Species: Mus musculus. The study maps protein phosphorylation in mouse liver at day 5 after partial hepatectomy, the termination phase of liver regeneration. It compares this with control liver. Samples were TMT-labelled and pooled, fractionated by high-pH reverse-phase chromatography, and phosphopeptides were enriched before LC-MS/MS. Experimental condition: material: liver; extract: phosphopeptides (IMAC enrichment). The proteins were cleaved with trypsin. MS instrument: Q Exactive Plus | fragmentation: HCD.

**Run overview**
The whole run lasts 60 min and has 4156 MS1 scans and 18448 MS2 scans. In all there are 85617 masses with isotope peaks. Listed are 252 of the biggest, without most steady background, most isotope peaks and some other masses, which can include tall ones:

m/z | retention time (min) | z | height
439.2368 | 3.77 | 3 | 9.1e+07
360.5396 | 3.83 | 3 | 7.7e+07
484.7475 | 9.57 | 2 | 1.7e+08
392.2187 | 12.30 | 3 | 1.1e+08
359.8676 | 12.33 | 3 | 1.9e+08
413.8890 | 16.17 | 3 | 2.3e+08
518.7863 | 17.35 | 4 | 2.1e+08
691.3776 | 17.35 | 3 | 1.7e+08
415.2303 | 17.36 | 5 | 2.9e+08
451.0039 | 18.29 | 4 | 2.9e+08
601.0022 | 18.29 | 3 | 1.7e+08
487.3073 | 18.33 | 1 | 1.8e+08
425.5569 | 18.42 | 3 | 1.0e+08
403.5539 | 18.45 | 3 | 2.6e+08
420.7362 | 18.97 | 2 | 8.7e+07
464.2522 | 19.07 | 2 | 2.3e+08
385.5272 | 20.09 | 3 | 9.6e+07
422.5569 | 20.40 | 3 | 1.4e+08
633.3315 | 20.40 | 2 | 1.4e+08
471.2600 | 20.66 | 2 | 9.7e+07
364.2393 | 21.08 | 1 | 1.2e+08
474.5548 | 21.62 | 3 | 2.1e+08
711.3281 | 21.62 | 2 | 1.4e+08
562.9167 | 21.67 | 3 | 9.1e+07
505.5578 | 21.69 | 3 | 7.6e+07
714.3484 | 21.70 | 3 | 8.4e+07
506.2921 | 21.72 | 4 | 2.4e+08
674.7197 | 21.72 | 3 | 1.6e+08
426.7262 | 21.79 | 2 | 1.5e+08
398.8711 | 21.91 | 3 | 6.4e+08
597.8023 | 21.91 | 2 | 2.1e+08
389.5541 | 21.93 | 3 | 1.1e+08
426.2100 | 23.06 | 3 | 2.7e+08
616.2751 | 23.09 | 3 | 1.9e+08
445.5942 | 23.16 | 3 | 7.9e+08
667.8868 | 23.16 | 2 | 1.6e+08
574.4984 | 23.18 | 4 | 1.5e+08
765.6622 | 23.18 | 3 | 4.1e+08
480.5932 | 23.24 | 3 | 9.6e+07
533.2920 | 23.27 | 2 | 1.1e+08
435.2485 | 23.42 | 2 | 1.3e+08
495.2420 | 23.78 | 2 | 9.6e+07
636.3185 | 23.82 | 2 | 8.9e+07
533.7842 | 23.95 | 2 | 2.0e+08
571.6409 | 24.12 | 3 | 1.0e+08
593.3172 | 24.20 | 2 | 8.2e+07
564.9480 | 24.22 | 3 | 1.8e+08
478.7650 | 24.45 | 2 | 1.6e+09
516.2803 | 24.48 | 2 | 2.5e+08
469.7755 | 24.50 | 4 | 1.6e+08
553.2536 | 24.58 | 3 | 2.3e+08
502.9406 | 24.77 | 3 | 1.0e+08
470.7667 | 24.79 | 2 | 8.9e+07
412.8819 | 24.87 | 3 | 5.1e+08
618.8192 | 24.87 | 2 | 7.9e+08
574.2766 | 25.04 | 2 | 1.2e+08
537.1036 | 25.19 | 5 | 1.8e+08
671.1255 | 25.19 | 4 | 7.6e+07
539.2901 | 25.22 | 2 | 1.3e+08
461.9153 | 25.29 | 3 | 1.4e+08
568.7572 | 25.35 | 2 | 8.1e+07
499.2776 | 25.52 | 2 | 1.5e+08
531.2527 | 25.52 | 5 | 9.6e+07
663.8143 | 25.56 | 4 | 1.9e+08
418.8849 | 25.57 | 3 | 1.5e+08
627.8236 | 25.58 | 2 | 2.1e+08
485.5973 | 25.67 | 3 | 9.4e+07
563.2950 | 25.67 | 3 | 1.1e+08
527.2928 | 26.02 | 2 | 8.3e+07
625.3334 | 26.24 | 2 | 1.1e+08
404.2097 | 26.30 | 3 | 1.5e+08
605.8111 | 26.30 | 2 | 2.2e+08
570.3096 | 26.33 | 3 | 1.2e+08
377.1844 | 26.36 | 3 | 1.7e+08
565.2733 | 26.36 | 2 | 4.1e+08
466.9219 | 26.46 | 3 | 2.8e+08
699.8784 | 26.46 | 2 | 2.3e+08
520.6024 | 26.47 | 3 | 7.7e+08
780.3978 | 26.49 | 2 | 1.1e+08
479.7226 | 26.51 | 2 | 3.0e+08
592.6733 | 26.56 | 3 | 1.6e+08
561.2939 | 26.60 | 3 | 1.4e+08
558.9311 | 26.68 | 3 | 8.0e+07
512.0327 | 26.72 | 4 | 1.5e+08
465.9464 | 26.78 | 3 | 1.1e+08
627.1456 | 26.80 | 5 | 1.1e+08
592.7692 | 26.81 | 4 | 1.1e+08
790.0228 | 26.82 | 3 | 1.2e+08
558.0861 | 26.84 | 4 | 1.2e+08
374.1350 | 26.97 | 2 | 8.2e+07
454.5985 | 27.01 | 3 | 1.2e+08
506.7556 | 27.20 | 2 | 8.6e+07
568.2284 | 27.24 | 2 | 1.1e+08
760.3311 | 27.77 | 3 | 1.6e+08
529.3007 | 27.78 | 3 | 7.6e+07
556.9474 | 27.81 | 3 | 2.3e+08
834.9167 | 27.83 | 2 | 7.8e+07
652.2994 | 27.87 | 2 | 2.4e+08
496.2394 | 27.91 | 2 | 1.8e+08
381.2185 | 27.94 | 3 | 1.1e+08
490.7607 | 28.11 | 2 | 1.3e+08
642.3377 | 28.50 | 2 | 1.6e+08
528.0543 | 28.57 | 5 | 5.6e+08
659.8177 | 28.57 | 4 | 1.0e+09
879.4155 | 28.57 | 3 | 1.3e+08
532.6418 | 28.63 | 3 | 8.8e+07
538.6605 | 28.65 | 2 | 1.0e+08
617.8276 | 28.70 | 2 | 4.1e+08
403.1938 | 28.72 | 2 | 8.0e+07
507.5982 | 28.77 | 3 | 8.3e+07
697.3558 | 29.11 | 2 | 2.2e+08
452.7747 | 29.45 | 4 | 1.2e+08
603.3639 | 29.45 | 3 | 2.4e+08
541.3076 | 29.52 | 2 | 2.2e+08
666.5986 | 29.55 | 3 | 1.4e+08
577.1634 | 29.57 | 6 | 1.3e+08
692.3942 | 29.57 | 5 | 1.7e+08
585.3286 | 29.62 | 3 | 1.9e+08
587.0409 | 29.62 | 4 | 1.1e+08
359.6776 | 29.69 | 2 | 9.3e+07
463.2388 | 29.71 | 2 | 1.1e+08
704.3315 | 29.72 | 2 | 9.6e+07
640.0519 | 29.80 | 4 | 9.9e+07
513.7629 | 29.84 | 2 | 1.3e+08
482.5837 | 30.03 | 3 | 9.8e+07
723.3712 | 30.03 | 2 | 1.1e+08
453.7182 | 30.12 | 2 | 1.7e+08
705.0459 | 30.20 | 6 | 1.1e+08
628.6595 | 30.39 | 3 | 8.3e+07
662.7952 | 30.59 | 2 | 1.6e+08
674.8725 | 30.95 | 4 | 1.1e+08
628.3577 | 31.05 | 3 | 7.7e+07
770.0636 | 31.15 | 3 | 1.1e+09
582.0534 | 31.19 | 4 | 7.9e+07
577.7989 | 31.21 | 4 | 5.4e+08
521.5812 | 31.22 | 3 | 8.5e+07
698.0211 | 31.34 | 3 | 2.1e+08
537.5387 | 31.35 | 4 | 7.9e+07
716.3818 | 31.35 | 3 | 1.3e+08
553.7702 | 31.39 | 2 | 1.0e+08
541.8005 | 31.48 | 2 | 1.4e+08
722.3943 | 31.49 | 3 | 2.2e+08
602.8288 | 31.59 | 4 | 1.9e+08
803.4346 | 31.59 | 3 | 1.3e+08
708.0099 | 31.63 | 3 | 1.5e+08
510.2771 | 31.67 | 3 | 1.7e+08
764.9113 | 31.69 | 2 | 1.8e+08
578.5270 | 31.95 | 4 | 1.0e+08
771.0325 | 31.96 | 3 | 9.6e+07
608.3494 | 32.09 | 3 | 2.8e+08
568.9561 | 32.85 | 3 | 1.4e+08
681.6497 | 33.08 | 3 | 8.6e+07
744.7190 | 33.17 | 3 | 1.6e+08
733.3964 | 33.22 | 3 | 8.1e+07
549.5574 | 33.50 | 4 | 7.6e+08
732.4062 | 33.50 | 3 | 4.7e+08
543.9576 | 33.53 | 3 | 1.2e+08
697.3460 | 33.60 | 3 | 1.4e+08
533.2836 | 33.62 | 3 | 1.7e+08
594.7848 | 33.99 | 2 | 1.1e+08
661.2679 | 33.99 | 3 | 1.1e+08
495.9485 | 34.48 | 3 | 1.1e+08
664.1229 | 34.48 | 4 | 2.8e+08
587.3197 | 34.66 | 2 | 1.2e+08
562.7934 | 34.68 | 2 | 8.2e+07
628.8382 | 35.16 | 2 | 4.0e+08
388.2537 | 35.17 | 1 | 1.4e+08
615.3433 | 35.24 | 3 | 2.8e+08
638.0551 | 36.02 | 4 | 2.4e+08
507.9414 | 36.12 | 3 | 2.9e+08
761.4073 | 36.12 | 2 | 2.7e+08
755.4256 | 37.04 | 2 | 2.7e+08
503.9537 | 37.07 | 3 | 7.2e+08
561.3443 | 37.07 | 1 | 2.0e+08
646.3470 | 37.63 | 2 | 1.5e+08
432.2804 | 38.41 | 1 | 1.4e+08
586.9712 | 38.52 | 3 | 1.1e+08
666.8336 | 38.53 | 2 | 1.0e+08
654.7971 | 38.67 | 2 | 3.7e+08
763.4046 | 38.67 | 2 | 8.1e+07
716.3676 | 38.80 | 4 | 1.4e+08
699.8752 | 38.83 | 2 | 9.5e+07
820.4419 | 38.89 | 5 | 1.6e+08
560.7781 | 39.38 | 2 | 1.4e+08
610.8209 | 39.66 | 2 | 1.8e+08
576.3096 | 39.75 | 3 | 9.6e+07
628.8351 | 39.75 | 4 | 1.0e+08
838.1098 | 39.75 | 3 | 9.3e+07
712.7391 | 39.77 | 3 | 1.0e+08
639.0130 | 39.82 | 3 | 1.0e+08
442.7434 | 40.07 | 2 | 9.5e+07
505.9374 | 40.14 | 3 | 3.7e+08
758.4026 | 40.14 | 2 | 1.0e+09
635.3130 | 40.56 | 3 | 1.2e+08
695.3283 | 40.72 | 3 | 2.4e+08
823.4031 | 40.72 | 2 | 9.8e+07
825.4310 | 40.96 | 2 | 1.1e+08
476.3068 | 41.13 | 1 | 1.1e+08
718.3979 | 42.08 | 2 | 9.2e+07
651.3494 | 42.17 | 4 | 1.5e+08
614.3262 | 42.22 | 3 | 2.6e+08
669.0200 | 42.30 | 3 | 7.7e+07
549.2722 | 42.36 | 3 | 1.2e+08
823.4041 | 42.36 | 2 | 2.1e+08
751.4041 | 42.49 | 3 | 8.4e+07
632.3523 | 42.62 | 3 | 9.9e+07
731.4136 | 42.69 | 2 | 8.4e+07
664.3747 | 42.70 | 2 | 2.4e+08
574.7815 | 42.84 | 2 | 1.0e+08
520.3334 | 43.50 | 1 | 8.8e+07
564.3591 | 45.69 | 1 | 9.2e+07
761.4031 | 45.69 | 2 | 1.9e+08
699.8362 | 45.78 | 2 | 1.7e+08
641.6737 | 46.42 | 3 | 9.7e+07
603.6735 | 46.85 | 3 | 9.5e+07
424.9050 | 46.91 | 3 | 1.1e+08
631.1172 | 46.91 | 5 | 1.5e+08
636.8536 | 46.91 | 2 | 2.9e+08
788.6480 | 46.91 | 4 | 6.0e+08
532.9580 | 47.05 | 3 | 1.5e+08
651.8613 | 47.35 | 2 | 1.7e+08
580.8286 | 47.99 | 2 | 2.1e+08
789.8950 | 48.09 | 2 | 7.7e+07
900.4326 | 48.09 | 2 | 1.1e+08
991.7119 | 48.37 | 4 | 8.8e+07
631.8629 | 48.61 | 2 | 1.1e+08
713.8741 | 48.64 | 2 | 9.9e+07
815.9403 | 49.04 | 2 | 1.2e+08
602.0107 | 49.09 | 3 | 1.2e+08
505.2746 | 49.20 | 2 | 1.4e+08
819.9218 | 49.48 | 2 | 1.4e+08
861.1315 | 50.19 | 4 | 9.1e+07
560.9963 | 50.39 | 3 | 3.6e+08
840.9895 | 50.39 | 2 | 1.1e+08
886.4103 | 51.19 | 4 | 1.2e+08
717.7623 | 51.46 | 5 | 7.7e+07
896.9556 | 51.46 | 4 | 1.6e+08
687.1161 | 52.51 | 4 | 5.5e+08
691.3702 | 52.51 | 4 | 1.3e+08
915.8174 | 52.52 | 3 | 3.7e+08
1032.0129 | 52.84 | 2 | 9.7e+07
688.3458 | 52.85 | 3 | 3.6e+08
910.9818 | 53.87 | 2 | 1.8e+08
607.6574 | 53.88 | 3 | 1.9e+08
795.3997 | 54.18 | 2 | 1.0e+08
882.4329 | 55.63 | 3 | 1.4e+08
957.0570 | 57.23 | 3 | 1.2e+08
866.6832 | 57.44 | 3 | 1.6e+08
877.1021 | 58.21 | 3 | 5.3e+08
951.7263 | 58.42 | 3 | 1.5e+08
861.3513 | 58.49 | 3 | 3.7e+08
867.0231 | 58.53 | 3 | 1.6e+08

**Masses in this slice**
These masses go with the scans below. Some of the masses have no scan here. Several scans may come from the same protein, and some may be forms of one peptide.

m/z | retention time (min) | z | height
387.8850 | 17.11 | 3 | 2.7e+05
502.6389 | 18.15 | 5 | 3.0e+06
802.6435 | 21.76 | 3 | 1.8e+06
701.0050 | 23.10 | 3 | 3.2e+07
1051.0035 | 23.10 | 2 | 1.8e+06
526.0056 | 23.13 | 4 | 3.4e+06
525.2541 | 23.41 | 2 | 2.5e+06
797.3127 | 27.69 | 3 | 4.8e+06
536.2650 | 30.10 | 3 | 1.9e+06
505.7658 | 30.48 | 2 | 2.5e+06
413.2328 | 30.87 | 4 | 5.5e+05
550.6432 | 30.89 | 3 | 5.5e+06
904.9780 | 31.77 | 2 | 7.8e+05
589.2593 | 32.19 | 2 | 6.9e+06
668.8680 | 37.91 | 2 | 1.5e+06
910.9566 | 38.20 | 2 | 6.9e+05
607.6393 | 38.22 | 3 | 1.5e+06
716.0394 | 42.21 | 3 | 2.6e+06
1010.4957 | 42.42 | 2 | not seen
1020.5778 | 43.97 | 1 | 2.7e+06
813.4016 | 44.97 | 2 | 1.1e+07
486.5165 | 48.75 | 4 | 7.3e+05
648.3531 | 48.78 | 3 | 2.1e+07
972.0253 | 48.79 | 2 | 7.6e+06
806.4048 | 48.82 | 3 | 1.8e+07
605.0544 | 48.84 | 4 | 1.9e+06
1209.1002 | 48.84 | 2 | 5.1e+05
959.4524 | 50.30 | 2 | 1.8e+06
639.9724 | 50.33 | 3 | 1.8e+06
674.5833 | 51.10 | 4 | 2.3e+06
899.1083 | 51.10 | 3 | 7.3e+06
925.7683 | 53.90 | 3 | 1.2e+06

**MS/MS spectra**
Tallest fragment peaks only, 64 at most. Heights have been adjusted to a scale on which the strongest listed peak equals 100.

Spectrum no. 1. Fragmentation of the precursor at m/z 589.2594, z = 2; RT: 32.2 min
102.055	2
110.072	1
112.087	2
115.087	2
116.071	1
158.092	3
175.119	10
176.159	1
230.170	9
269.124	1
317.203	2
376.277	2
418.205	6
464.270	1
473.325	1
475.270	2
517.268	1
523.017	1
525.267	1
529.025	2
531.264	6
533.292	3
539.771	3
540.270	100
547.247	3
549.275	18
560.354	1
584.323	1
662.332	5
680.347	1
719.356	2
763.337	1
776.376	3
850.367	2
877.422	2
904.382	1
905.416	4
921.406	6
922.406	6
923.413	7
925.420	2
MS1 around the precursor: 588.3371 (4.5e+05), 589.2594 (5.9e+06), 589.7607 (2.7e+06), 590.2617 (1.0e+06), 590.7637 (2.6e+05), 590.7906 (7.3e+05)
Fragment assignments: {"175.119": "y1", "418.205": "y4", "547.247": "y5", "317.203": "b1", "464.270": "b2", "158.092": "y1-NH3", "763.337": "y7-H3PO4", "533.292": "b3-H3PO4", "662.332": "b4-H3PO4", "719.356": "b5-H3PO4", "776.376": "b6-H3PO4", "905.416": "b7-H3PO4", "540.270": "precursor-H3PO4++", "102.055": "imm. E", "112.087": "imm. R-NH3", "230.170": "tag ion"}
Best hit: [+229.1629]-SFS[+79.9663]EGGER
Probability: 0.98

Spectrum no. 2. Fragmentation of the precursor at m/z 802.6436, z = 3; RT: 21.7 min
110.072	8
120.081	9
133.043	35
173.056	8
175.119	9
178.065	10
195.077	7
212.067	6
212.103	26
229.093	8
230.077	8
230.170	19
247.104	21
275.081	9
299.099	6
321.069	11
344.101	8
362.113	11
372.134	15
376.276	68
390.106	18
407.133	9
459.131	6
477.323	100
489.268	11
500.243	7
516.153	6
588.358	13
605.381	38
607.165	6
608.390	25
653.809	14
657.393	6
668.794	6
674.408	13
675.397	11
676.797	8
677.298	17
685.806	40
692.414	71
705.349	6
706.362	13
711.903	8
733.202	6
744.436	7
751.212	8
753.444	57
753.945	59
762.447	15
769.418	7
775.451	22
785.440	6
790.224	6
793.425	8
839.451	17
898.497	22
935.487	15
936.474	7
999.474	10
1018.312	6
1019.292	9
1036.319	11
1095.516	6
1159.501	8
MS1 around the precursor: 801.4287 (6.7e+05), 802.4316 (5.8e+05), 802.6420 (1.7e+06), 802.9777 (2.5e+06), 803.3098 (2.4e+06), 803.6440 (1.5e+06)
Fragment assignments: {"376.276": "y1", "477.323": "y2", "605.381": "y3", "692.414": "y4", "839.451": "y5", "999.474": "y6", "500.243": "y6++", "1159.501": "y7", "685.806": "y9++", "173.056": "b2", "230.077": "b3", "390.106": "b4", "607.165": "b6", "751.212": "b8", "1036.319": "b11", "588.358": "y3-NH3", "674.408": "y4-H2O", "775.451": "y5-CH4SO", "935.487": "y6-CH4SO", "1095.516": "y7-CH4SO", "653.809": "y9-CH4SO++", "676.797": "y9-H2O++", "677.298": "y9-NH3++", "212.067": "b3-H2O", "733.202": "b8-H2O", "790.224": "b9-H2O", "1018.312": "b11-H2O", "1019.292": "b11-NH3", "362.113": "a4", "212.103": "NP internal", "229.093": "NN internal", "275.081": "NC[+57.0215] internal", "321.069": "C[+57.0215]C[+57.0215] internal", "372.134": "PNC[+57.0215] internal", "133.043": "imm. C(cam)", "230.170": "tag ion"}
Best hit: DGGC[+57.0215]C[+57.0215]GGSGNNPNC[+57.0215]C[+57.0215]M[+15.9949]SQTK[+229.1629]
Probability: 0.99

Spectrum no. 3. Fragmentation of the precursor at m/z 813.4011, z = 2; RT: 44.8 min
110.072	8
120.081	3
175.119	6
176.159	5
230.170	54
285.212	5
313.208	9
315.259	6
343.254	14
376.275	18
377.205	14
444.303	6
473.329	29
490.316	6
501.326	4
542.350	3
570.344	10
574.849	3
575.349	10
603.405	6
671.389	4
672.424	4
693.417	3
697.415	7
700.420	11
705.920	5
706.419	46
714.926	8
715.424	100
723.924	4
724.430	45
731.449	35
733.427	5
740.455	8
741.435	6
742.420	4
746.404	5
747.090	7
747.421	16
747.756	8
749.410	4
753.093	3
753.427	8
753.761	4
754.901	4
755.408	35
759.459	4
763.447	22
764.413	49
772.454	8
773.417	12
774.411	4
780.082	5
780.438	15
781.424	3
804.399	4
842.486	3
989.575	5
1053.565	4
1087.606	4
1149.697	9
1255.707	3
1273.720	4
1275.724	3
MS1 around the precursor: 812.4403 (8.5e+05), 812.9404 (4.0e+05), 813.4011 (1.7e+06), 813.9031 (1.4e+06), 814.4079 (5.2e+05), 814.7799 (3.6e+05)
Fragment assignments: {"376.275": "y1", "490.316": "y2", "603.405": "y3", "343.254": "b1", "444.303": "b2", "501.326": "b3", "672.424": "y4-H3PO4", "759.459": "y5-H3PO4", "570.344": "b4-H3PO4", "671.389": "b5-H3PO4", "315.259": "a1", "473.329": "a3", "764.413": "precursor-H3PO4++", "804.399": "precursor-H2O++", "230.170": "tag ion"}
Best hit: [+229.1629]-LTGS[+79.9663]TSS[+79.9663]LNK[+229.1629]
Probability: 0.80
Next best: [+229.1629]-LTGS[+79.9663]TS[+79.9663]SLNK[+229.1629] [0.10]; [+229.1629]-LTGST[+79.9663]SS[+79.9663]LNK[+229.1629] [0.05]
The fragments leave the site open.

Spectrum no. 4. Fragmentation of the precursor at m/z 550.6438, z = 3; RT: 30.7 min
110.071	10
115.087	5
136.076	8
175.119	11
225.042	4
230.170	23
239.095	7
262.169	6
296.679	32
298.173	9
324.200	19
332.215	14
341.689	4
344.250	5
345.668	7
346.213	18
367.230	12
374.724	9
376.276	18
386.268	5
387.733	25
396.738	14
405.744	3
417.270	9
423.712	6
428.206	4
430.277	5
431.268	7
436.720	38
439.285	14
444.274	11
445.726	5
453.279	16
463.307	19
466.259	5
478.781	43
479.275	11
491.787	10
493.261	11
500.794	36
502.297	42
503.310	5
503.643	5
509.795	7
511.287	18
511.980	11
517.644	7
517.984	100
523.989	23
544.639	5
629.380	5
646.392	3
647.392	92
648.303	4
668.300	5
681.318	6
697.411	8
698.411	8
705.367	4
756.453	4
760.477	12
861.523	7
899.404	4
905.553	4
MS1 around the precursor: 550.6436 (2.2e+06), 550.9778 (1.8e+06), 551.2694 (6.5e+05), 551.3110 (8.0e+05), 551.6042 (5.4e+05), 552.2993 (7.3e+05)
Fragment assignments: {"376.276": "y1", "463.307": "y2", "647.392": "y4", "324.200": "y4++", "760.477": "y5", "861.523": "y6", "431.268": "y6++", "386.268": "b1", "262.169": "b2++", "345.668": "b3++", "445.726": "b5++", "629.380": "y4-H2O", "296.679": "b3-H3PO4++", "346.213": "b4-H3PO4++", "396.738": "b5-H3PO4++", "436.720": "b5-H2O++", "905.553": "b6-H3PO4", "453.279": "b6-H3PO4++", "493.261": "b6-H2O++", "517.984": "precursor-H3PO4+++", "544.639": "precursor-H2O+++", "110.071": "imm. H", "230.170": "tag ion"}
Best hit: [+229.1629]-RHS[+79.9663]VTLPSSK[+229.1629]
Probability: 0.99

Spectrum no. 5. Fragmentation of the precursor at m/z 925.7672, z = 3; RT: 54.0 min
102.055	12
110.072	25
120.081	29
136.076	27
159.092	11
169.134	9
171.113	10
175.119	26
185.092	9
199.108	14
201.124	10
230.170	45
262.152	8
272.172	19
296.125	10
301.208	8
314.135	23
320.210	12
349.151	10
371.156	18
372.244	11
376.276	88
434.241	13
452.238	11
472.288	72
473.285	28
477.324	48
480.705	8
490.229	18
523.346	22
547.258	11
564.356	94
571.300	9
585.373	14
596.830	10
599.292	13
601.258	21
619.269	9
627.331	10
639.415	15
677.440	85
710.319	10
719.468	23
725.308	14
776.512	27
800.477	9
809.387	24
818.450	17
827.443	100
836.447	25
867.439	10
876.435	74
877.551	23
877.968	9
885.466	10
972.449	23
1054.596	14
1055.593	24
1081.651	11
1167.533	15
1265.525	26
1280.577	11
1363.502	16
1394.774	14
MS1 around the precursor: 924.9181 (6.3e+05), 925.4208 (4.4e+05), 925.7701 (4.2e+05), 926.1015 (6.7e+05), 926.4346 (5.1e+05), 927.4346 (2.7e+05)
Fragment assignments: {"376.276": "y1", "477.324": "y2", "564.356": "y3", "677.440": "y4", "776.512": "y5", "877.551": "y6", "1081.651": "y8", "1394.774": "y11", "301.208": "b1", "372.244": "b2", "725.308": "b5", "627.331": "b5-H3PO4", "1363.502": "b11-H2O", "296.125": "PTD-H2O internal", "314.135": "PTD internal", "371.156": "PTDG internal", "619.269": "PTDGFT internal", "102.055": "imm. E", "120.081": "imm. F", "230.170": "tag ion"}
Best hit: [+229.1629]-AAS[+79.9663]ADS[+79.9663]TTEGTPTDGFTVLSTK[+229.1629]
Probability: 0.60
Next best: [+229.1629]-AAS[+79.9663]ADST[+79.9663]TEGTPTDGFTVLSTK[+229.1629] [0.20]; [+229.1629]-AAS[+79.9663]ADSTT[+79.9663]EGTPTDGFTVLSTK[+229.1629] [0.10]; [+229.1629]-AAS[+79.9663]ADSTTEGT[+79.9663]PTDGFTVLSTK[+229.1629] [0.05]
The fragments leave the site open.

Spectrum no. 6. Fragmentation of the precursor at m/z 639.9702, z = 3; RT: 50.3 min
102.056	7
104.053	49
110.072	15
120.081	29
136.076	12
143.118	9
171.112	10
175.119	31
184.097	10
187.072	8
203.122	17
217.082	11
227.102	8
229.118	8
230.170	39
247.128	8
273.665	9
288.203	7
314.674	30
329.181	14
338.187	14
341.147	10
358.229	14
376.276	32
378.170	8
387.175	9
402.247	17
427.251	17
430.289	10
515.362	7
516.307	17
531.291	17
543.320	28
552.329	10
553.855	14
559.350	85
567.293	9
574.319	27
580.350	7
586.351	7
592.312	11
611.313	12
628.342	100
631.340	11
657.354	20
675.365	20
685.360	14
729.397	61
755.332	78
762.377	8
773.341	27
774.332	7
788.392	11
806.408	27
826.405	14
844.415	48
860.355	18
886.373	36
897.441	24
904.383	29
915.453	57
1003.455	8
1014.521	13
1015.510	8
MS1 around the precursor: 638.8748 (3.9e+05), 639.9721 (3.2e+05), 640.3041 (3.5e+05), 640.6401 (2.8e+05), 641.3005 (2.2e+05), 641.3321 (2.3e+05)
Fragment assignments: {"175.119": "y1", "288.203": "y2", "402.247": "y3", "531.291": "y4", "628.342": "y5", "314.674": "y5++", "844.415": "y7", "915.453": "y8", "1014.521": "y9", "358.229": "b1", "773.341": "b4", "904.383": "b5", "1003.455": "b6", "611.313": "y5-NH3", "826.405": "y7-H2O", "897.441": "y8-H2O", "427.251": "b2-H3PO4", "574.319": "b3-H3PO4", "675.365": "b4-H3PO4", "755.332": "b4-H2O", "806.408": "b5-H3PO4", "886.373": "b5-H2O", "143.118": "VA-CO internal", "171.112": "VA internal", "187.072": "AD internal", "217.082": "DT internal", "227.102": "PE internal", "341.147": "PEN internal", "102.056": "imm. E", "104.053": "imm. M", "120.081": "imm. F", "230.170": "tag ion"}
Best hit: [+229.1629]-QS[+79.9663]FTMVADTPENLR
Probability: 0.99

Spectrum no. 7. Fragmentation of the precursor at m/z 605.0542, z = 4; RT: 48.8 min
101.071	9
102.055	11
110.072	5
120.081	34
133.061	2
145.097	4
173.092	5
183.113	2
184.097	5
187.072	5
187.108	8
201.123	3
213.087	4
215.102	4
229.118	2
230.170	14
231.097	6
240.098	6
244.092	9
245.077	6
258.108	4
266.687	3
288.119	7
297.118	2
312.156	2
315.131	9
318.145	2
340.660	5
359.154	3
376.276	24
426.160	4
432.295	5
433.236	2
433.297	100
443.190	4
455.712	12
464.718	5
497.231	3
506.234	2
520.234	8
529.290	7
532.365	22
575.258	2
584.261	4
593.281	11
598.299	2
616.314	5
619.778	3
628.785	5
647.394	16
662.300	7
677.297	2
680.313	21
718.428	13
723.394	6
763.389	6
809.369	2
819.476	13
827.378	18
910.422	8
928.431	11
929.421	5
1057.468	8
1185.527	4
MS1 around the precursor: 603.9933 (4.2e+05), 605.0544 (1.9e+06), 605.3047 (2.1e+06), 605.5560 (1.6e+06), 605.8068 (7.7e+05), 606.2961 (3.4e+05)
Fragment assignments: {"376.276": "y1", "433.297": "y2", "532.365": "y3", "266.687": "y3++", "647.394": "y4", "718.428": "y5", "819.476": "y6", "593.281": "b3", "680.313": "b4", "827.378": "b5", "928.431": "b6", "1057.468": "b7", "1185.527": "b8", "616.314": "b4-CH4SO", "662.300": "b4-H2O", "809.369": "b5-H2O", "910.422": "b6-H2O", "145.097": "TA-CO internal", "173.092": "TA internal", "183.113": "VT-H2O internal", "187.072": "AD internal", "187.108": "DV-CO internal", "201.123": "VT internal", "213.087": "TE-H2O internal", "215.102": "DV internal", "231.097": "TE internal", "240.098": "EQ-H2O internal", "244.092": "DQ internal", "258.108": "EQ internal", "288.119": "TAD internal", "315.131": "QAD internal", "359.154": "TEQ internal", "443.190": "QADQ internal", "101.071": "imm. Q", "102.055": "imm. E", "120.081": "imm. F", "230.170": "tag ion"}
Best hit: [+229.1629]-M[+15.9949]TDSFTEQADQVTADVGK[+229.1629]
Probability: 0.99

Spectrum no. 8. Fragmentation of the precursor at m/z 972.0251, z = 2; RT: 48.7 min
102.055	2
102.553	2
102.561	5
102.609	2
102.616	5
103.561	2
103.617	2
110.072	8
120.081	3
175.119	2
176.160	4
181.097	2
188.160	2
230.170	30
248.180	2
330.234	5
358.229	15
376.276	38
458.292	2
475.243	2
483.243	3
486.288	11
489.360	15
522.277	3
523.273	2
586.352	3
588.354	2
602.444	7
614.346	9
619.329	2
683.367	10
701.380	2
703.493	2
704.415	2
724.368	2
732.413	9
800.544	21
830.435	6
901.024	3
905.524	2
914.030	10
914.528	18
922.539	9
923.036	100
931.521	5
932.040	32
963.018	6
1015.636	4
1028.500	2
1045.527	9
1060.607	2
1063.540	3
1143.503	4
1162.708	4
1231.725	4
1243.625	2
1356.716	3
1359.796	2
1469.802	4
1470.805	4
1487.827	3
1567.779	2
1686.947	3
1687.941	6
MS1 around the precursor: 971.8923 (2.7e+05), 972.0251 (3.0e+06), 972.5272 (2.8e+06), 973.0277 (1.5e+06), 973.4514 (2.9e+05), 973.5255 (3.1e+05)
Fragment assignments: {"376.276": "y1", "489.360": "y2", "602.444": "y3", "703.493": "y4", "800.544": "y5", "1015.636": "y7", "1162.708": "y8", "358.229": "b1", "486.288": "b2", "614.346": "b3", "1143.503": "b7", "1567.779": "b11", "1231.725": "y9-H3PO4", "683.367": "b4-H3PO4", "830.435": "b5-H3PO4", "1045.527": "b7-H3PO4", "1243.625": "b9-H3PO4", "1356.716": "b10-H3PO4", "1469.802": "b11-H3PO4", "330.234": "a1", "458.292": "a2", "586.352": "a3", "923.036": "precursor-H3PO4++", "963.018": "precursor-H2O++", "120.081": "imm. F", "230.170": "tag ion", "1470.805": "b11-H3PO4 isotope"}
Best hit: [+229.1629]-QQQS[+79.9663]FTNPTLIK[+229.1629]
Probability: 0.98

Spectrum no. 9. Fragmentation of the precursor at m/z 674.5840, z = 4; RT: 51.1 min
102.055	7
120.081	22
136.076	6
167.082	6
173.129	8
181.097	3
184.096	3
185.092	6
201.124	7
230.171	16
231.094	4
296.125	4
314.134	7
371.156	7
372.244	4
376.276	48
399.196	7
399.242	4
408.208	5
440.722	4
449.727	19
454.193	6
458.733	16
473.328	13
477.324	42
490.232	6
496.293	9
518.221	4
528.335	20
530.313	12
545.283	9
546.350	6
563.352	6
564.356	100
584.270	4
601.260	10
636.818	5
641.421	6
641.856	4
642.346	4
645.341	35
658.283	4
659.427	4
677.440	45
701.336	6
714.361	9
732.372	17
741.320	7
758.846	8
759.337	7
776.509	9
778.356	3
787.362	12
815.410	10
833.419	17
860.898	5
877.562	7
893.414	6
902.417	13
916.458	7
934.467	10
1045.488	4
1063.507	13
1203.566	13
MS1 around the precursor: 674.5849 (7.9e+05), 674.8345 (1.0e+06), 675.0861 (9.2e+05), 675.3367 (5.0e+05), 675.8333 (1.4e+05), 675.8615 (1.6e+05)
Fragment assignments: {"376.276": "y1", "477.324": "y2", "564.356": "y3", "677.440": "y4", "776.509": "y5", "877.562": "y6", "372.244": "b2", "530.313": "b4", "645.341": "b5", "732.372": "b6", "833.419": "b7", "934.467": "b8", "1063.507": "b9", "546.350": "y3-H2O", "659.427": "y4-H2O", "714.361": "b6-H2O", "815.410": "b7-H2O", "916.458": "b8-H2O", "1203.566": "b11-H3PO4", "173.129": "TV-CO internal", "201.124": "TV internal", "296.125": "PTD-H2O internal", "314.134": "PTD internal", "371.156": "PTDG internal", "518.221": "PTDGF internal", "102.055": "imm. E", "120.081": "imm. F", "230.171": "tag ion"}
Best hit: [+229.1629]-AASADSTTEGT[+79.9663]PTDGFTVLSTK[+229.1629]
Probability: 0.90
Next best: [+229.1629]-AASADSTTEGTPT[+79.9663]DGFTVLSTK[+229.1629] [0.05]
The fragments leave the site open.

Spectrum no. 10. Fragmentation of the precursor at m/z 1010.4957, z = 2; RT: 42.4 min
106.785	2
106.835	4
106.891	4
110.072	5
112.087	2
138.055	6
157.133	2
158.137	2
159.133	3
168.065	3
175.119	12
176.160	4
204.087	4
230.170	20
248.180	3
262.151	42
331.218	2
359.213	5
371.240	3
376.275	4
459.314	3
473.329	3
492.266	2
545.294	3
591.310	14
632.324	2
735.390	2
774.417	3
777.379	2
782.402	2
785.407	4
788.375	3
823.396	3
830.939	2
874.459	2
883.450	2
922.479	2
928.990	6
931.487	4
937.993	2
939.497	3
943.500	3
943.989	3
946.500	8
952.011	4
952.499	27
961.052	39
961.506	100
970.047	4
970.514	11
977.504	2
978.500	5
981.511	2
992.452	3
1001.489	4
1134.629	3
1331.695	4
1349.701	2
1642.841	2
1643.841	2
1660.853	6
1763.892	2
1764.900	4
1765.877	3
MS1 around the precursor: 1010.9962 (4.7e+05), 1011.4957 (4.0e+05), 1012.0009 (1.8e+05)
Fragment assignments: {"175.119": "y1", "262.151": "y2", "591.310": "y5", "777.379": "y7", "1134.629": "y8", "359.213": "b1", "545.294": "b2", "632.324": "b3", "782.402": "y12-H3PO4++", "788.375": "b5-H3PO4", "1331.695": "b8-H3PO4", "1660.853": "b11-H3PO4", "830.939": "b11-H3PO4++", "331.218": "a1", "961.506": "precursor-H3PO4++", "1001.489": "precursor-H2O++", "112.087": "imm. R-NH3", "230.170": "tag ion"}
Best hit: [+229.1629]-EWSS[+79.9663]SK[+229.1629]ADLTDSR
Probability: 0.65
Next best: [+229.1629]-EWSSS[+79.9663]K[+229.1629]ADLTDSR [0.30]
The fragments leave the site open.

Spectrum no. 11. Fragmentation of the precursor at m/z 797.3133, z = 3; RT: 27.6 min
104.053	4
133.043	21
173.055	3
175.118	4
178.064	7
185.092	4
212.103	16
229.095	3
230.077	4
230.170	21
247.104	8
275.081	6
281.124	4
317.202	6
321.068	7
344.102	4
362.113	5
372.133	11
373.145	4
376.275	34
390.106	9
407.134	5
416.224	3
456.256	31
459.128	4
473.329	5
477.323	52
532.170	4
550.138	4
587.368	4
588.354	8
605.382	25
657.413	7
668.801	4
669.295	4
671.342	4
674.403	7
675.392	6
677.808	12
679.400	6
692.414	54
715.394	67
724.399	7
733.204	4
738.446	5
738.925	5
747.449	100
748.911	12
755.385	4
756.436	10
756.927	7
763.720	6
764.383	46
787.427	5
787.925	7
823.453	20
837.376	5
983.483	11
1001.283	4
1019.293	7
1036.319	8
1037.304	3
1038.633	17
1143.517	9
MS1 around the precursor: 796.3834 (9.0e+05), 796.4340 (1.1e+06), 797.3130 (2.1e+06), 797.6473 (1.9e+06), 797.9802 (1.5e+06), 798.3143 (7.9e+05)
Against scan 2, this peptide measures about 15.99 Da lighter. The peaks in common include that scan's b2, b3, b4, b11, y1, y2, y3 and y4. Shifted by that mass, divided by the ion's charge: scan 2's y5 to 823.453, y6 to 983.483, y7 to 1143.517, y9++ to 677.808.
Fragment assignments: {"376.275": "y1", "477.323": "y2", "605.382": "y3", "692.414": "y4", "823.453": "y5", "983.483": "y6", "1143.517": "y7", "677.808": "y9++", "173.055": "b2", "230.077": "b3", "390.106": "b4", "550.138": "b5", "1036.319": "b11", "587.368": "y3-H2O", "588.354": "y3-NH3", "674.403": "y4-H2O", "675.392": "y4-NH3", "668.801": "y9-H2O++", "669.295": "y9-NH3++", "733.204": "b8-H2O", "1019.293": "b11-NH3", "362.113": "a4", "275.081": "GGC[+57.0215] internal", "372.133": "PNC[+57.0215] internal", "373.145": "SGNN internal", "104.053": "imm. M", "133.043": "imm. C(cam)", "230.170": "tag ion"}
Best hit: DGGC[+57.0215]C[+57.0215]GGSGNNPNC[+57.0215]C[+57.0215]MSQTK[+229.1629]
Probability: 0.99

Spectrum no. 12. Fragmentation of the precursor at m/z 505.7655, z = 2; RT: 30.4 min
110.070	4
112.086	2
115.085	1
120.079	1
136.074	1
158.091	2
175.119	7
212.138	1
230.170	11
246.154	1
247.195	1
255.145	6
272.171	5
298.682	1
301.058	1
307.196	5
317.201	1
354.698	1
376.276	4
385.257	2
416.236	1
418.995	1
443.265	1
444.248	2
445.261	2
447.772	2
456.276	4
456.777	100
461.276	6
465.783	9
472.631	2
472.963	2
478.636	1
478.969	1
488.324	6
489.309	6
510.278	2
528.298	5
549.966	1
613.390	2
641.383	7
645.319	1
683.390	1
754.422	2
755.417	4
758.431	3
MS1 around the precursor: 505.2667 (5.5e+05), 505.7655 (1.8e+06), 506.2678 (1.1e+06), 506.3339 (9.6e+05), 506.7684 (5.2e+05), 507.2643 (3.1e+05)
Fragment assignments: none
Best hit: none found

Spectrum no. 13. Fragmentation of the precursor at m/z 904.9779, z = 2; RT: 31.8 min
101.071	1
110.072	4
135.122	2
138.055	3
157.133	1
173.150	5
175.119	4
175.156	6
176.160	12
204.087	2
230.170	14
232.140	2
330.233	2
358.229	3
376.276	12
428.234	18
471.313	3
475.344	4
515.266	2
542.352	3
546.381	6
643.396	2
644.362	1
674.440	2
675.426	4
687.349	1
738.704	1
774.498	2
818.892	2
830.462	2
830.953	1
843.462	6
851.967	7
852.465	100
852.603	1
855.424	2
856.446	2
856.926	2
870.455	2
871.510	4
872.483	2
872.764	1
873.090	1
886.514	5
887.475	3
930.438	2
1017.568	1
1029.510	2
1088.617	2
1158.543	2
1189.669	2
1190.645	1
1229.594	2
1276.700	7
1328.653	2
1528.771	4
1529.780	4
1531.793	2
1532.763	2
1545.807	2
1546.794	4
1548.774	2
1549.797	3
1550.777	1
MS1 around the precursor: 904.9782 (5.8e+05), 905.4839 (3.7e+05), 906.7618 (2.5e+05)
Fragment assignments: none
Best hit: unidentified

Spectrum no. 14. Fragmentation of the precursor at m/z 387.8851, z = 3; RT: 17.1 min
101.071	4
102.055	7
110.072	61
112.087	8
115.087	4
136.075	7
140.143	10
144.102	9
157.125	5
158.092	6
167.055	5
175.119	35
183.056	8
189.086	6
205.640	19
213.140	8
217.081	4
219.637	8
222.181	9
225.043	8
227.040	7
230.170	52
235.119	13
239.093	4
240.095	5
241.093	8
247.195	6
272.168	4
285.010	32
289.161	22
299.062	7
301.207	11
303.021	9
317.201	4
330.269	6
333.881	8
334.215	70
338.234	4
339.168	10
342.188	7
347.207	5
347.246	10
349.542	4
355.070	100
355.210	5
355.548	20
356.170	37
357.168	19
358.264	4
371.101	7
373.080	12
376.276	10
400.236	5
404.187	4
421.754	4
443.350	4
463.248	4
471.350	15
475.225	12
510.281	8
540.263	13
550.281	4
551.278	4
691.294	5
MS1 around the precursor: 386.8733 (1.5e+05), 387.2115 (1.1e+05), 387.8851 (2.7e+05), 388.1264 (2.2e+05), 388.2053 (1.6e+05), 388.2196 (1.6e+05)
Fragment assignments: none
Best hit: unknown

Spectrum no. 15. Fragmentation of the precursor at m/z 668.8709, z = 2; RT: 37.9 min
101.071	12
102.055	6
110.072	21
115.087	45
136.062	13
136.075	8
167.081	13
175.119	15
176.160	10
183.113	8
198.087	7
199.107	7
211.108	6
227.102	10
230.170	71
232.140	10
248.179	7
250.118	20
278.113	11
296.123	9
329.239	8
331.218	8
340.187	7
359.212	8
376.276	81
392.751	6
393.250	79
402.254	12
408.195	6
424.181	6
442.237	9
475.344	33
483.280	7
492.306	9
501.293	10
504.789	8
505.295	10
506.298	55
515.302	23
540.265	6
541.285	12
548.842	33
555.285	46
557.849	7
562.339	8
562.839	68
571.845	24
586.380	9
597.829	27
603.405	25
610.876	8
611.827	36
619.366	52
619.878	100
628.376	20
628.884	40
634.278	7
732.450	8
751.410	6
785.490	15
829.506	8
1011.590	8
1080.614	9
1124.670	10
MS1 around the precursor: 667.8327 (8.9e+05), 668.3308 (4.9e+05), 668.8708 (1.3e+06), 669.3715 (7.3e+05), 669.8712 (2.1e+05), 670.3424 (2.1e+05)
Fragment assignments: none
Best hit: unassigned

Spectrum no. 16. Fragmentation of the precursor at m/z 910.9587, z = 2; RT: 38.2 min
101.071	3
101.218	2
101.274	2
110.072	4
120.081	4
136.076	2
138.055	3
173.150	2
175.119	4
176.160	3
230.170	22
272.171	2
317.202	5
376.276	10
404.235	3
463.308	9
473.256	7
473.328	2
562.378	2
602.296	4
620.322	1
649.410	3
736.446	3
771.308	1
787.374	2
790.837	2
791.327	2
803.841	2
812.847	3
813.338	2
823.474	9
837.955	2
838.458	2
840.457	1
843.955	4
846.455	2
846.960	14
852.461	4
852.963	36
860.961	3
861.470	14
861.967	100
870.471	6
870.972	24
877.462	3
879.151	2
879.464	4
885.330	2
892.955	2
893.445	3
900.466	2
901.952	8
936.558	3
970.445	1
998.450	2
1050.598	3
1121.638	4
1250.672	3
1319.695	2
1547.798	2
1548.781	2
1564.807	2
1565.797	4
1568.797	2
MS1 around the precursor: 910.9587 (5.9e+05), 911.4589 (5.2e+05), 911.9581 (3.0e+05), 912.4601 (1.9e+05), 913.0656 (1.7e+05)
Fragment assignments: {"376.276": "y1", "463.308": "y2", "562.378": "y3", "649.410": "y4", "736.446": "y5", "823.474": "y6", "936.558": "y7", "1050.598": "y8", "1121.638": "y9", "1250.672": "y10", "317.202": "b1", "404.235": "b2", "771.308": "b5", "998.450": "b7", "1319.695": "y11-H3PO4", "473.256": "b3-H3PO4", "602.296": "b4-H3PO4", "787.374": "b6-H3PO4", "900.466": "b7-H3PO4", "970.445": "a7", "861.967": "precursor-H3PO4++", "901.952": "precursor-H2O++", "230.170": "tag ion"}
Best hit: [+229.1629]-SSS[+79.9663]EANISSSVSK[+229.1629]
Probability: 0.98

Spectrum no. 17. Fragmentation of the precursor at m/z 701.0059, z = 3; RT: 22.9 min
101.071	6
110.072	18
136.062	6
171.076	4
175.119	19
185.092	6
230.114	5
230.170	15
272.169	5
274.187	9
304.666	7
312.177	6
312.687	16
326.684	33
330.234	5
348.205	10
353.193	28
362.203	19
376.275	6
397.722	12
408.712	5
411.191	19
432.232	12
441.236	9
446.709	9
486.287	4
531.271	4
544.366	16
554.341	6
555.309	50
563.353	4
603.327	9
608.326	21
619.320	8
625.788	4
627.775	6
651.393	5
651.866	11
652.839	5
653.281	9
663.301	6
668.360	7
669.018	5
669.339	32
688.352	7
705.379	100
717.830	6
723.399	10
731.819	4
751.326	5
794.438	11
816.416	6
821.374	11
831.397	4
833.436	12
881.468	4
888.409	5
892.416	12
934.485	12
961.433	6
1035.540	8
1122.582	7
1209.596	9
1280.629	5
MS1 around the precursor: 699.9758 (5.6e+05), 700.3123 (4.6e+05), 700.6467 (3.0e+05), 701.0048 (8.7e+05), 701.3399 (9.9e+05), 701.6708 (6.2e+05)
Fragment assignments: {"175.119": "y1", "312.177": "y2", "608.326": "y5", "304.666": "y5++", "705.379": "y6", "353.193": "y6++", "833.436": "y7", "934.485": "y8", "1035.540": "y9", "1209.596": "y11", "1280.629": "y12", "486.287": "b4", "653.281": "b5", "821.374": "b7", "892.416": "b8", "688.352": "y6-NH3", "816.416": "y7-NH3", "408.712": "y7-NH3++", "555.309": "b5-H3PO4", "723.399": "b7-H3PO4", "794.438": "b8-H3PO4", "881.468": "b9-H3PO4", "961.433": "b9-H2O", "330.234": "a2", "230.114": "TQ internal", "531.271": "PPAQH internal", "101.071": "imm. Q", "110.072": "imm. H", "230.170": "tag ion"}
Best hit: [+229.1629]-AGGAS[+79.9663]PAASSTTQPPAQHR
Probability: 0.99

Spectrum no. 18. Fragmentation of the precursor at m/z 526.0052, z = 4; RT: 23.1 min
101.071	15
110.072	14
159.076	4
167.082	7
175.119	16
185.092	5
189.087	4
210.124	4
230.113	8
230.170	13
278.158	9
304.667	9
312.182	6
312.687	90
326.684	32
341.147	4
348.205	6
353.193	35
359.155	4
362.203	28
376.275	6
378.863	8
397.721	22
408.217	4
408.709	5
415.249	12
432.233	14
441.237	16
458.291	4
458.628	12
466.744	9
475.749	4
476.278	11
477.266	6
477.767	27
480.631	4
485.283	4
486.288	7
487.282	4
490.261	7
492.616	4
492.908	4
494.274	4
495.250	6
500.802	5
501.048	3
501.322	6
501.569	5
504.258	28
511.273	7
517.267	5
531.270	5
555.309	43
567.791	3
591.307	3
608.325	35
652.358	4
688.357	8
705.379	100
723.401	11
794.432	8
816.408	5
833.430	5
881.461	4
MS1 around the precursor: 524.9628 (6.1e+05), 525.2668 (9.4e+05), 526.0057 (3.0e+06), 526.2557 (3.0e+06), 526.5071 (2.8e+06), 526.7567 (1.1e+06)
Same neutral mass as scan 17, in a different charge state and at about the same time. Shared peaks include that scan's b4, y1, y2, y5, y5++, y6, y6++ and y7.
Fragment assignments: {"175.119": "y1", "312.182": "y2", "511.273": "y4", "608.325": "y5", "304.667": "y5++", "705.379": "y6", "353.193": "y6++", "833.430": "y7", "415.249": "b3", "486.288": "b4", "688.357": "y6-NH3", "816.408": "y7-NH3", "408.709": "y7-NH3++", "555.309": "b5-H3PO4", "652.358": "b6-H3PO4", "723.401": "b7-H3PO4", "794.432": "b8-H3PO4", "881.461": "b9-H3PO4", "458.291": "a4", "159.076": "AS internal", "189.087": "ST internal", "230.113": "TQ internal", "531.270": "PPAQH internal", "101.071": "imm. Q", "110.072": "imm. H", "230.170": "tag ion"}
Best hit: [+229.1629]-AGGAS[+79.9663]PAASSTTQPPAQHR
Probability: 0.99

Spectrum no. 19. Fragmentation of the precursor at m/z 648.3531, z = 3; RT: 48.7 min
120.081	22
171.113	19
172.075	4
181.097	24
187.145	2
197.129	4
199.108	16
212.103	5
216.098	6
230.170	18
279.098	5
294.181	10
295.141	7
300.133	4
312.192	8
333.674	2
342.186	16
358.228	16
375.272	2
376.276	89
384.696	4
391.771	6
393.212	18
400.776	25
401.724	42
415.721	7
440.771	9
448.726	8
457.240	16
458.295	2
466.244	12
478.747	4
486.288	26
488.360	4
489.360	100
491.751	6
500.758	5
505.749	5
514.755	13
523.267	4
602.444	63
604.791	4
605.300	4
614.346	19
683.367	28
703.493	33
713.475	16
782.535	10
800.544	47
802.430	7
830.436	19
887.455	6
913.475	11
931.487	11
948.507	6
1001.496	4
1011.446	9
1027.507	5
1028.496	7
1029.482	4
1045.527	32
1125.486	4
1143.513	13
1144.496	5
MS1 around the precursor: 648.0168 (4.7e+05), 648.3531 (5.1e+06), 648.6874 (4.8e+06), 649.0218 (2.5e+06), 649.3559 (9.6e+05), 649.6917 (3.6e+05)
Same neutral mass as scan 8, at another charge and at about the same time. The peaks in common include scan 8's b2, b3, b7, y1, y2, y3, y4 and y5.
Fragment assignments: {"376.276": "y1", "489.360": "y2", "602.444": "y3", "703.493": "y4", "800.544": "y5", "400.776": "y5++", "358.228": "b1", "486.288": "b2", "614.346": "b3", "1143.513": "b7", "782.535": "y5-H2O", "391.771": "y5-H2O++", "683.367": "b4-H3PO4", "830.436": "b5-H3PO4", "931.487": "b6-H3PO4", "1011.446": "b6-H2O", "1045.527": "b7-H3PO4", "1125.486": "b7-H2O", "458.295": "a2", "171.113": "PT-CO internal", "181.097": "PT-H2O internal", "199.108": "PT internal", "212.103": "NP internal", "216.098": "TN internal", "294.181": "PTL-H2O internal", "312.192": "PTL internal", "120.081": "imm. F", "230.170": "tag ion"}
Best hit: [+229.1629]-QQQS[+79.9663]FTNPTLIK[+229.1629]
Probability: 0.99

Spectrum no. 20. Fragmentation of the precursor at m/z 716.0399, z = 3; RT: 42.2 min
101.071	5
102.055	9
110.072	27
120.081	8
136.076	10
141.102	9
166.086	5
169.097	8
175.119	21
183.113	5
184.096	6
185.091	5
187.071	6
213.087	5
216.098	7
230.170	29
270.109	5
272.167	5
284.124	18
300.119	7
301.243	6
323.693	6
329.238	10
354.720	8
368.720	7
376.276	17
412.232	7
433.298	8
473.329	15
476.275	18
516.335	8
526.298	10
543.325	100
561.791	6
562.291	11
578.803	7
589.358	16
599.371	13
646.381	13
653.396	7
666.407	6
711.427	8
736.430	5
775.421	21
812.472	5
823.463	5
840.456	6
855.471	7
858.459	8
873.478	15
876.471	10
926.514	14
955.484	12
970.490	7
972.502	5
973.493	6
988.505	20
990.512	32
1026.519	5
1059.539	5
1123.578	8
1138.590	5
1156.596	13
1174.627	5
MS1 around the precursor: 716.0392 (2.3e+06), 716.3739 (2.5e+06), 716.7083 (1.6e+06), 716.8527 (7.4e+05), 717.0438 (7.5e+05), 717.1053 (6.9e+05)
Fragment assignments: none
Best hit: no confident match

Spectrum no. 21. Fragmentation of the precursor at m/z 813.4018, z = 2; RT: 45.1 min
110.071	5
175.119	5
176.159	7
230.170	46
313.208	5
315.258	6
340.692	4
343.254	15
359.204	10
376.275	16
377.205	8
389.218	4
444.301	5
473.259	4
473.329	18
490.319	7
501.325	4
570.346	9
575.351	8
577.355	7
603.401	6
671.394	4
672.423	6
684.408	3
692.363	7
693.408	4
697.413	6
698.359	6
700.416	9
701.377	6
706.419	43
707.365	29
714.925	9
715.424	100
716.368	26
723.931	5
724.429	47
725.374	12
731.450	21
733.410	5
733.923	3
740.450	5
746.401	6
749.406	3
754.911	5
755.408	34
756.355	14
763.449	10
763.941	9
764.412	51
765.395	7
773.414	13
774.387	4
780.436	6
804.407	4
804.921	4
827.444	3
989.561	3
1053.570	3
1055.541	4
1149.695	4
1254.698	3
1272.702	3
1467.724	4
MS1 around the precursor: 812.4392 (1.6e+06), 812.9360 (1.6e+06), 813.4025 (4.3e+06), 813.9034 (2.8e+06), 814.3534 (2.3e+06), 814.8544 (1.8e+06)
Fragment assignments: {"376.275": "y1", "490.319": "y2", "603.401": "y3", "343.254": "b1", "444.301": "b2", "501.325": "b3", "672.423": "y4-H3PO4", "570.346": "b4-H3PO4", "671.394": "b5-H3PO4", "315.258": "a1", "473.329": "a3", "764.412": "precursor-H3PO4++", "230.170": "tag ion"}
Best hit: [+229.1629]-LTGS[+79.9663]TSS[+79.9663]LNK[+229.1629]
Probability: 0.75
Next best: [+229.1629]-LTGSTS[+79.9663]S[+79.9663]LNK[+229.1629] [0.10]; [+229.1629]-LTGS[+79.9663]TS[+79.9663]SLNK[+229.1629] [0.10]; [+229.1629]-LTGST[+79.9663]SS[+79.9663]LNK[+229.1629] [0.05]
The fragments leave the site open.

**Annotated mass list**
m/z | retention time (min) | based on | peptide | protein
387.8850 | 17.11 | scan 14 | unassigned | -
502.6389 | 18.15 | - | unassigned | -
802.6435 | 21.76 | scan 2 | DGGC[+57.0215]C[+57.0215]GGSGNNPNC[+57.0215]C[+57.0215]M[+15.9949]SQTK[+229.1629] | Xdh
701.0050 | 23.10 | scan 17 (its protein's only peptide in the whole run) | [+229.1629]-AGGAS[+79.9663]PAASSTTQPPAQHR | Irf2bp1 (rests on one peptide)
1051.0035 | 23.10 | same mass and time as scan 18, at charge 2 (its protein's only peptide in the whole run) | [+229.1629]-AGGAS[+79.9663]PAASSTTQPPAQHR | Irf2bp1 (rests on one peptide)
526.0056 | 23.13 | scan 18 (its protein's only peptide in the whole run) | [+229.1629]-AGGAS[+79.9663]PAASSTTQPPAQHR | Irf2bp1 (rests on one peptide)
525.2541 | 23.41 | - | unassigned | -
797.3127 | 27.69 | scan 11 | DGGC[+57.0215]C[+57.0215]GGSGNNPNC[+57.0215]C[+57.0215]MSQTK[+229.1629] | Xdh
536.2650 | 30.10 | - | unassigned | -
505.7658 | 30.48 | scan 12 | unassigned | -
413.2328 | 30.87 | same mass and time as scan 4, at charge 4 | [+229.1629]-RHS[+79.9663]VTLPSSK[+229.1629] | Zfp36l1
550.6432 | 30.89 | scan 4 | [+229.1629]-RHS[+79.9663]VTLPSSK[+229.1629] | Zfp36l1
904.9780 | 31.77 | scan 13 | unassigned | -
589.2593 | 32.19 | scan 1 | [+229.1629]-SFS[+79.9663]EGGER | Zfp36l1
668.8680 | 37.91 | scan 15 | unassigned | -
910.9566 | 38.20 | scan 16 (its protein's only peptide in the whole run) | [+229.1629]-SSS[+79.9663]EANISSSVSK[+229.1629] | Cdkn2aip (rests on one peptide)
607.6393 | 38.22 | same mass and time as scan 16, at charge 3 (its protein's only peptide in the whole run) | [+229.1629]-SSS[+79.9663]EANISSSVSK[+229.1629] | Cdkn2aip (rests on one peptide)
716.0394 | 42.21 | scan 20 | unassigned | -
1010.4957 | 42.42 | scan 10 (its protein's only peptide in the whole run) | [+229.1629]-EWSS[+79.9663]SK[+229.1629]ADLTDSR (site uncertain) | Kif13a (rests on one peptide)
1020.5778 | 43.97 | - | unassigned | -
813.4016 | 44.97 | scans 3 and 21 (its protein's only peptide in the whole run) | [+229.1629]-LTGS[+79.9663]TSS[+79.9663]LNK[+229.1629] (site uncertain) | Exoc1 (rests on one peptide)
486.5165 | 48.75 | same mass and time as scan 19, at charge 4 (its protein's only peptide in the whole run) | [+229.1629]-QQQS[+79.9663]FTNPTLIK[+229.1629] | Pex13 (rests on one peptide)
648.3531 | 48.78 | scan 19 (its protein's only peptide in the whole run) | [+229.1629]-QQQS[+79.9663]FTNPTLIK[+229.1629] | Pex13 (rests on one peptide)
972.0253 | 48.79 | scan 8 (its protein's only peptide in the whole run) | [+229.1629]-QQQS[+79.9663]FTNPTLIK[+229.1629] | Pex13 (rests on one peptide)
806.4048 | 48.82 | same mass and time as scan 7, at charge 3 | [+229.1629]-M[+15.9949]TDSFTEQADQVTADVGK[+229.1629] | Qdpr
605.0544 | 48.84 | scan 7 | [+229.1629]-M[+15.9949]TDSFTEQADQVTADVGK[+229.1629] | Qdpr
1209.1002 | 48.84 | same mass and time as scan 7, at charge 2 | [+229.1629]-M[+15.9949]TDSFTEQADQVTADVGK[+229.1629] | Qdpr
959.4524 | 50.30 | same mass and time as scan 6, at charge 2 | [+229.1629]-QS[+79.9663]FTMVADTPENLR | Lasp1
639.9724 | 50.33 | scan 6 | [+229.1629]-QS[+79.9663]FTMVADTPENLR | Lasp1
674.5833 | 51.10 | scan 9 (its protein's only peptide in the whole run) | [+229.1629]-AASADSTTEGT[+79.9663]PTDGFTVLSTK[+229.1629] (site uncertain) | Macroh2a1 (rests on one peptide)
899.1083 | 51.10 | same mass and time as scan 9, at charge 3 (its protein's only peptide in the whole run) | [+229.1629]-AASADSTTEGT[+79.9663]PTDGFTVLSTK[+229.1629] (site uncertain) | Macroh2a1 (rests on one peptide)
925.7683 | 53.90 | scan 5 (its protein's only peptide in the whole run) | [+229.1629]-AAS[+79.9663]ADS[+79.9663]TTEGTPTDGFTVLSTK[+229.1629] (site uncertain) | Macroh2a1 (rests on one peptide)

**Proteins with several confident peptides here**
- Scans 1 and 4: 2 peptides of mRNA decay activator protein ZFP36L1 (Zfp36l1, P23950). These scans cover residues 52-61 and 90-97 of its 338 residues.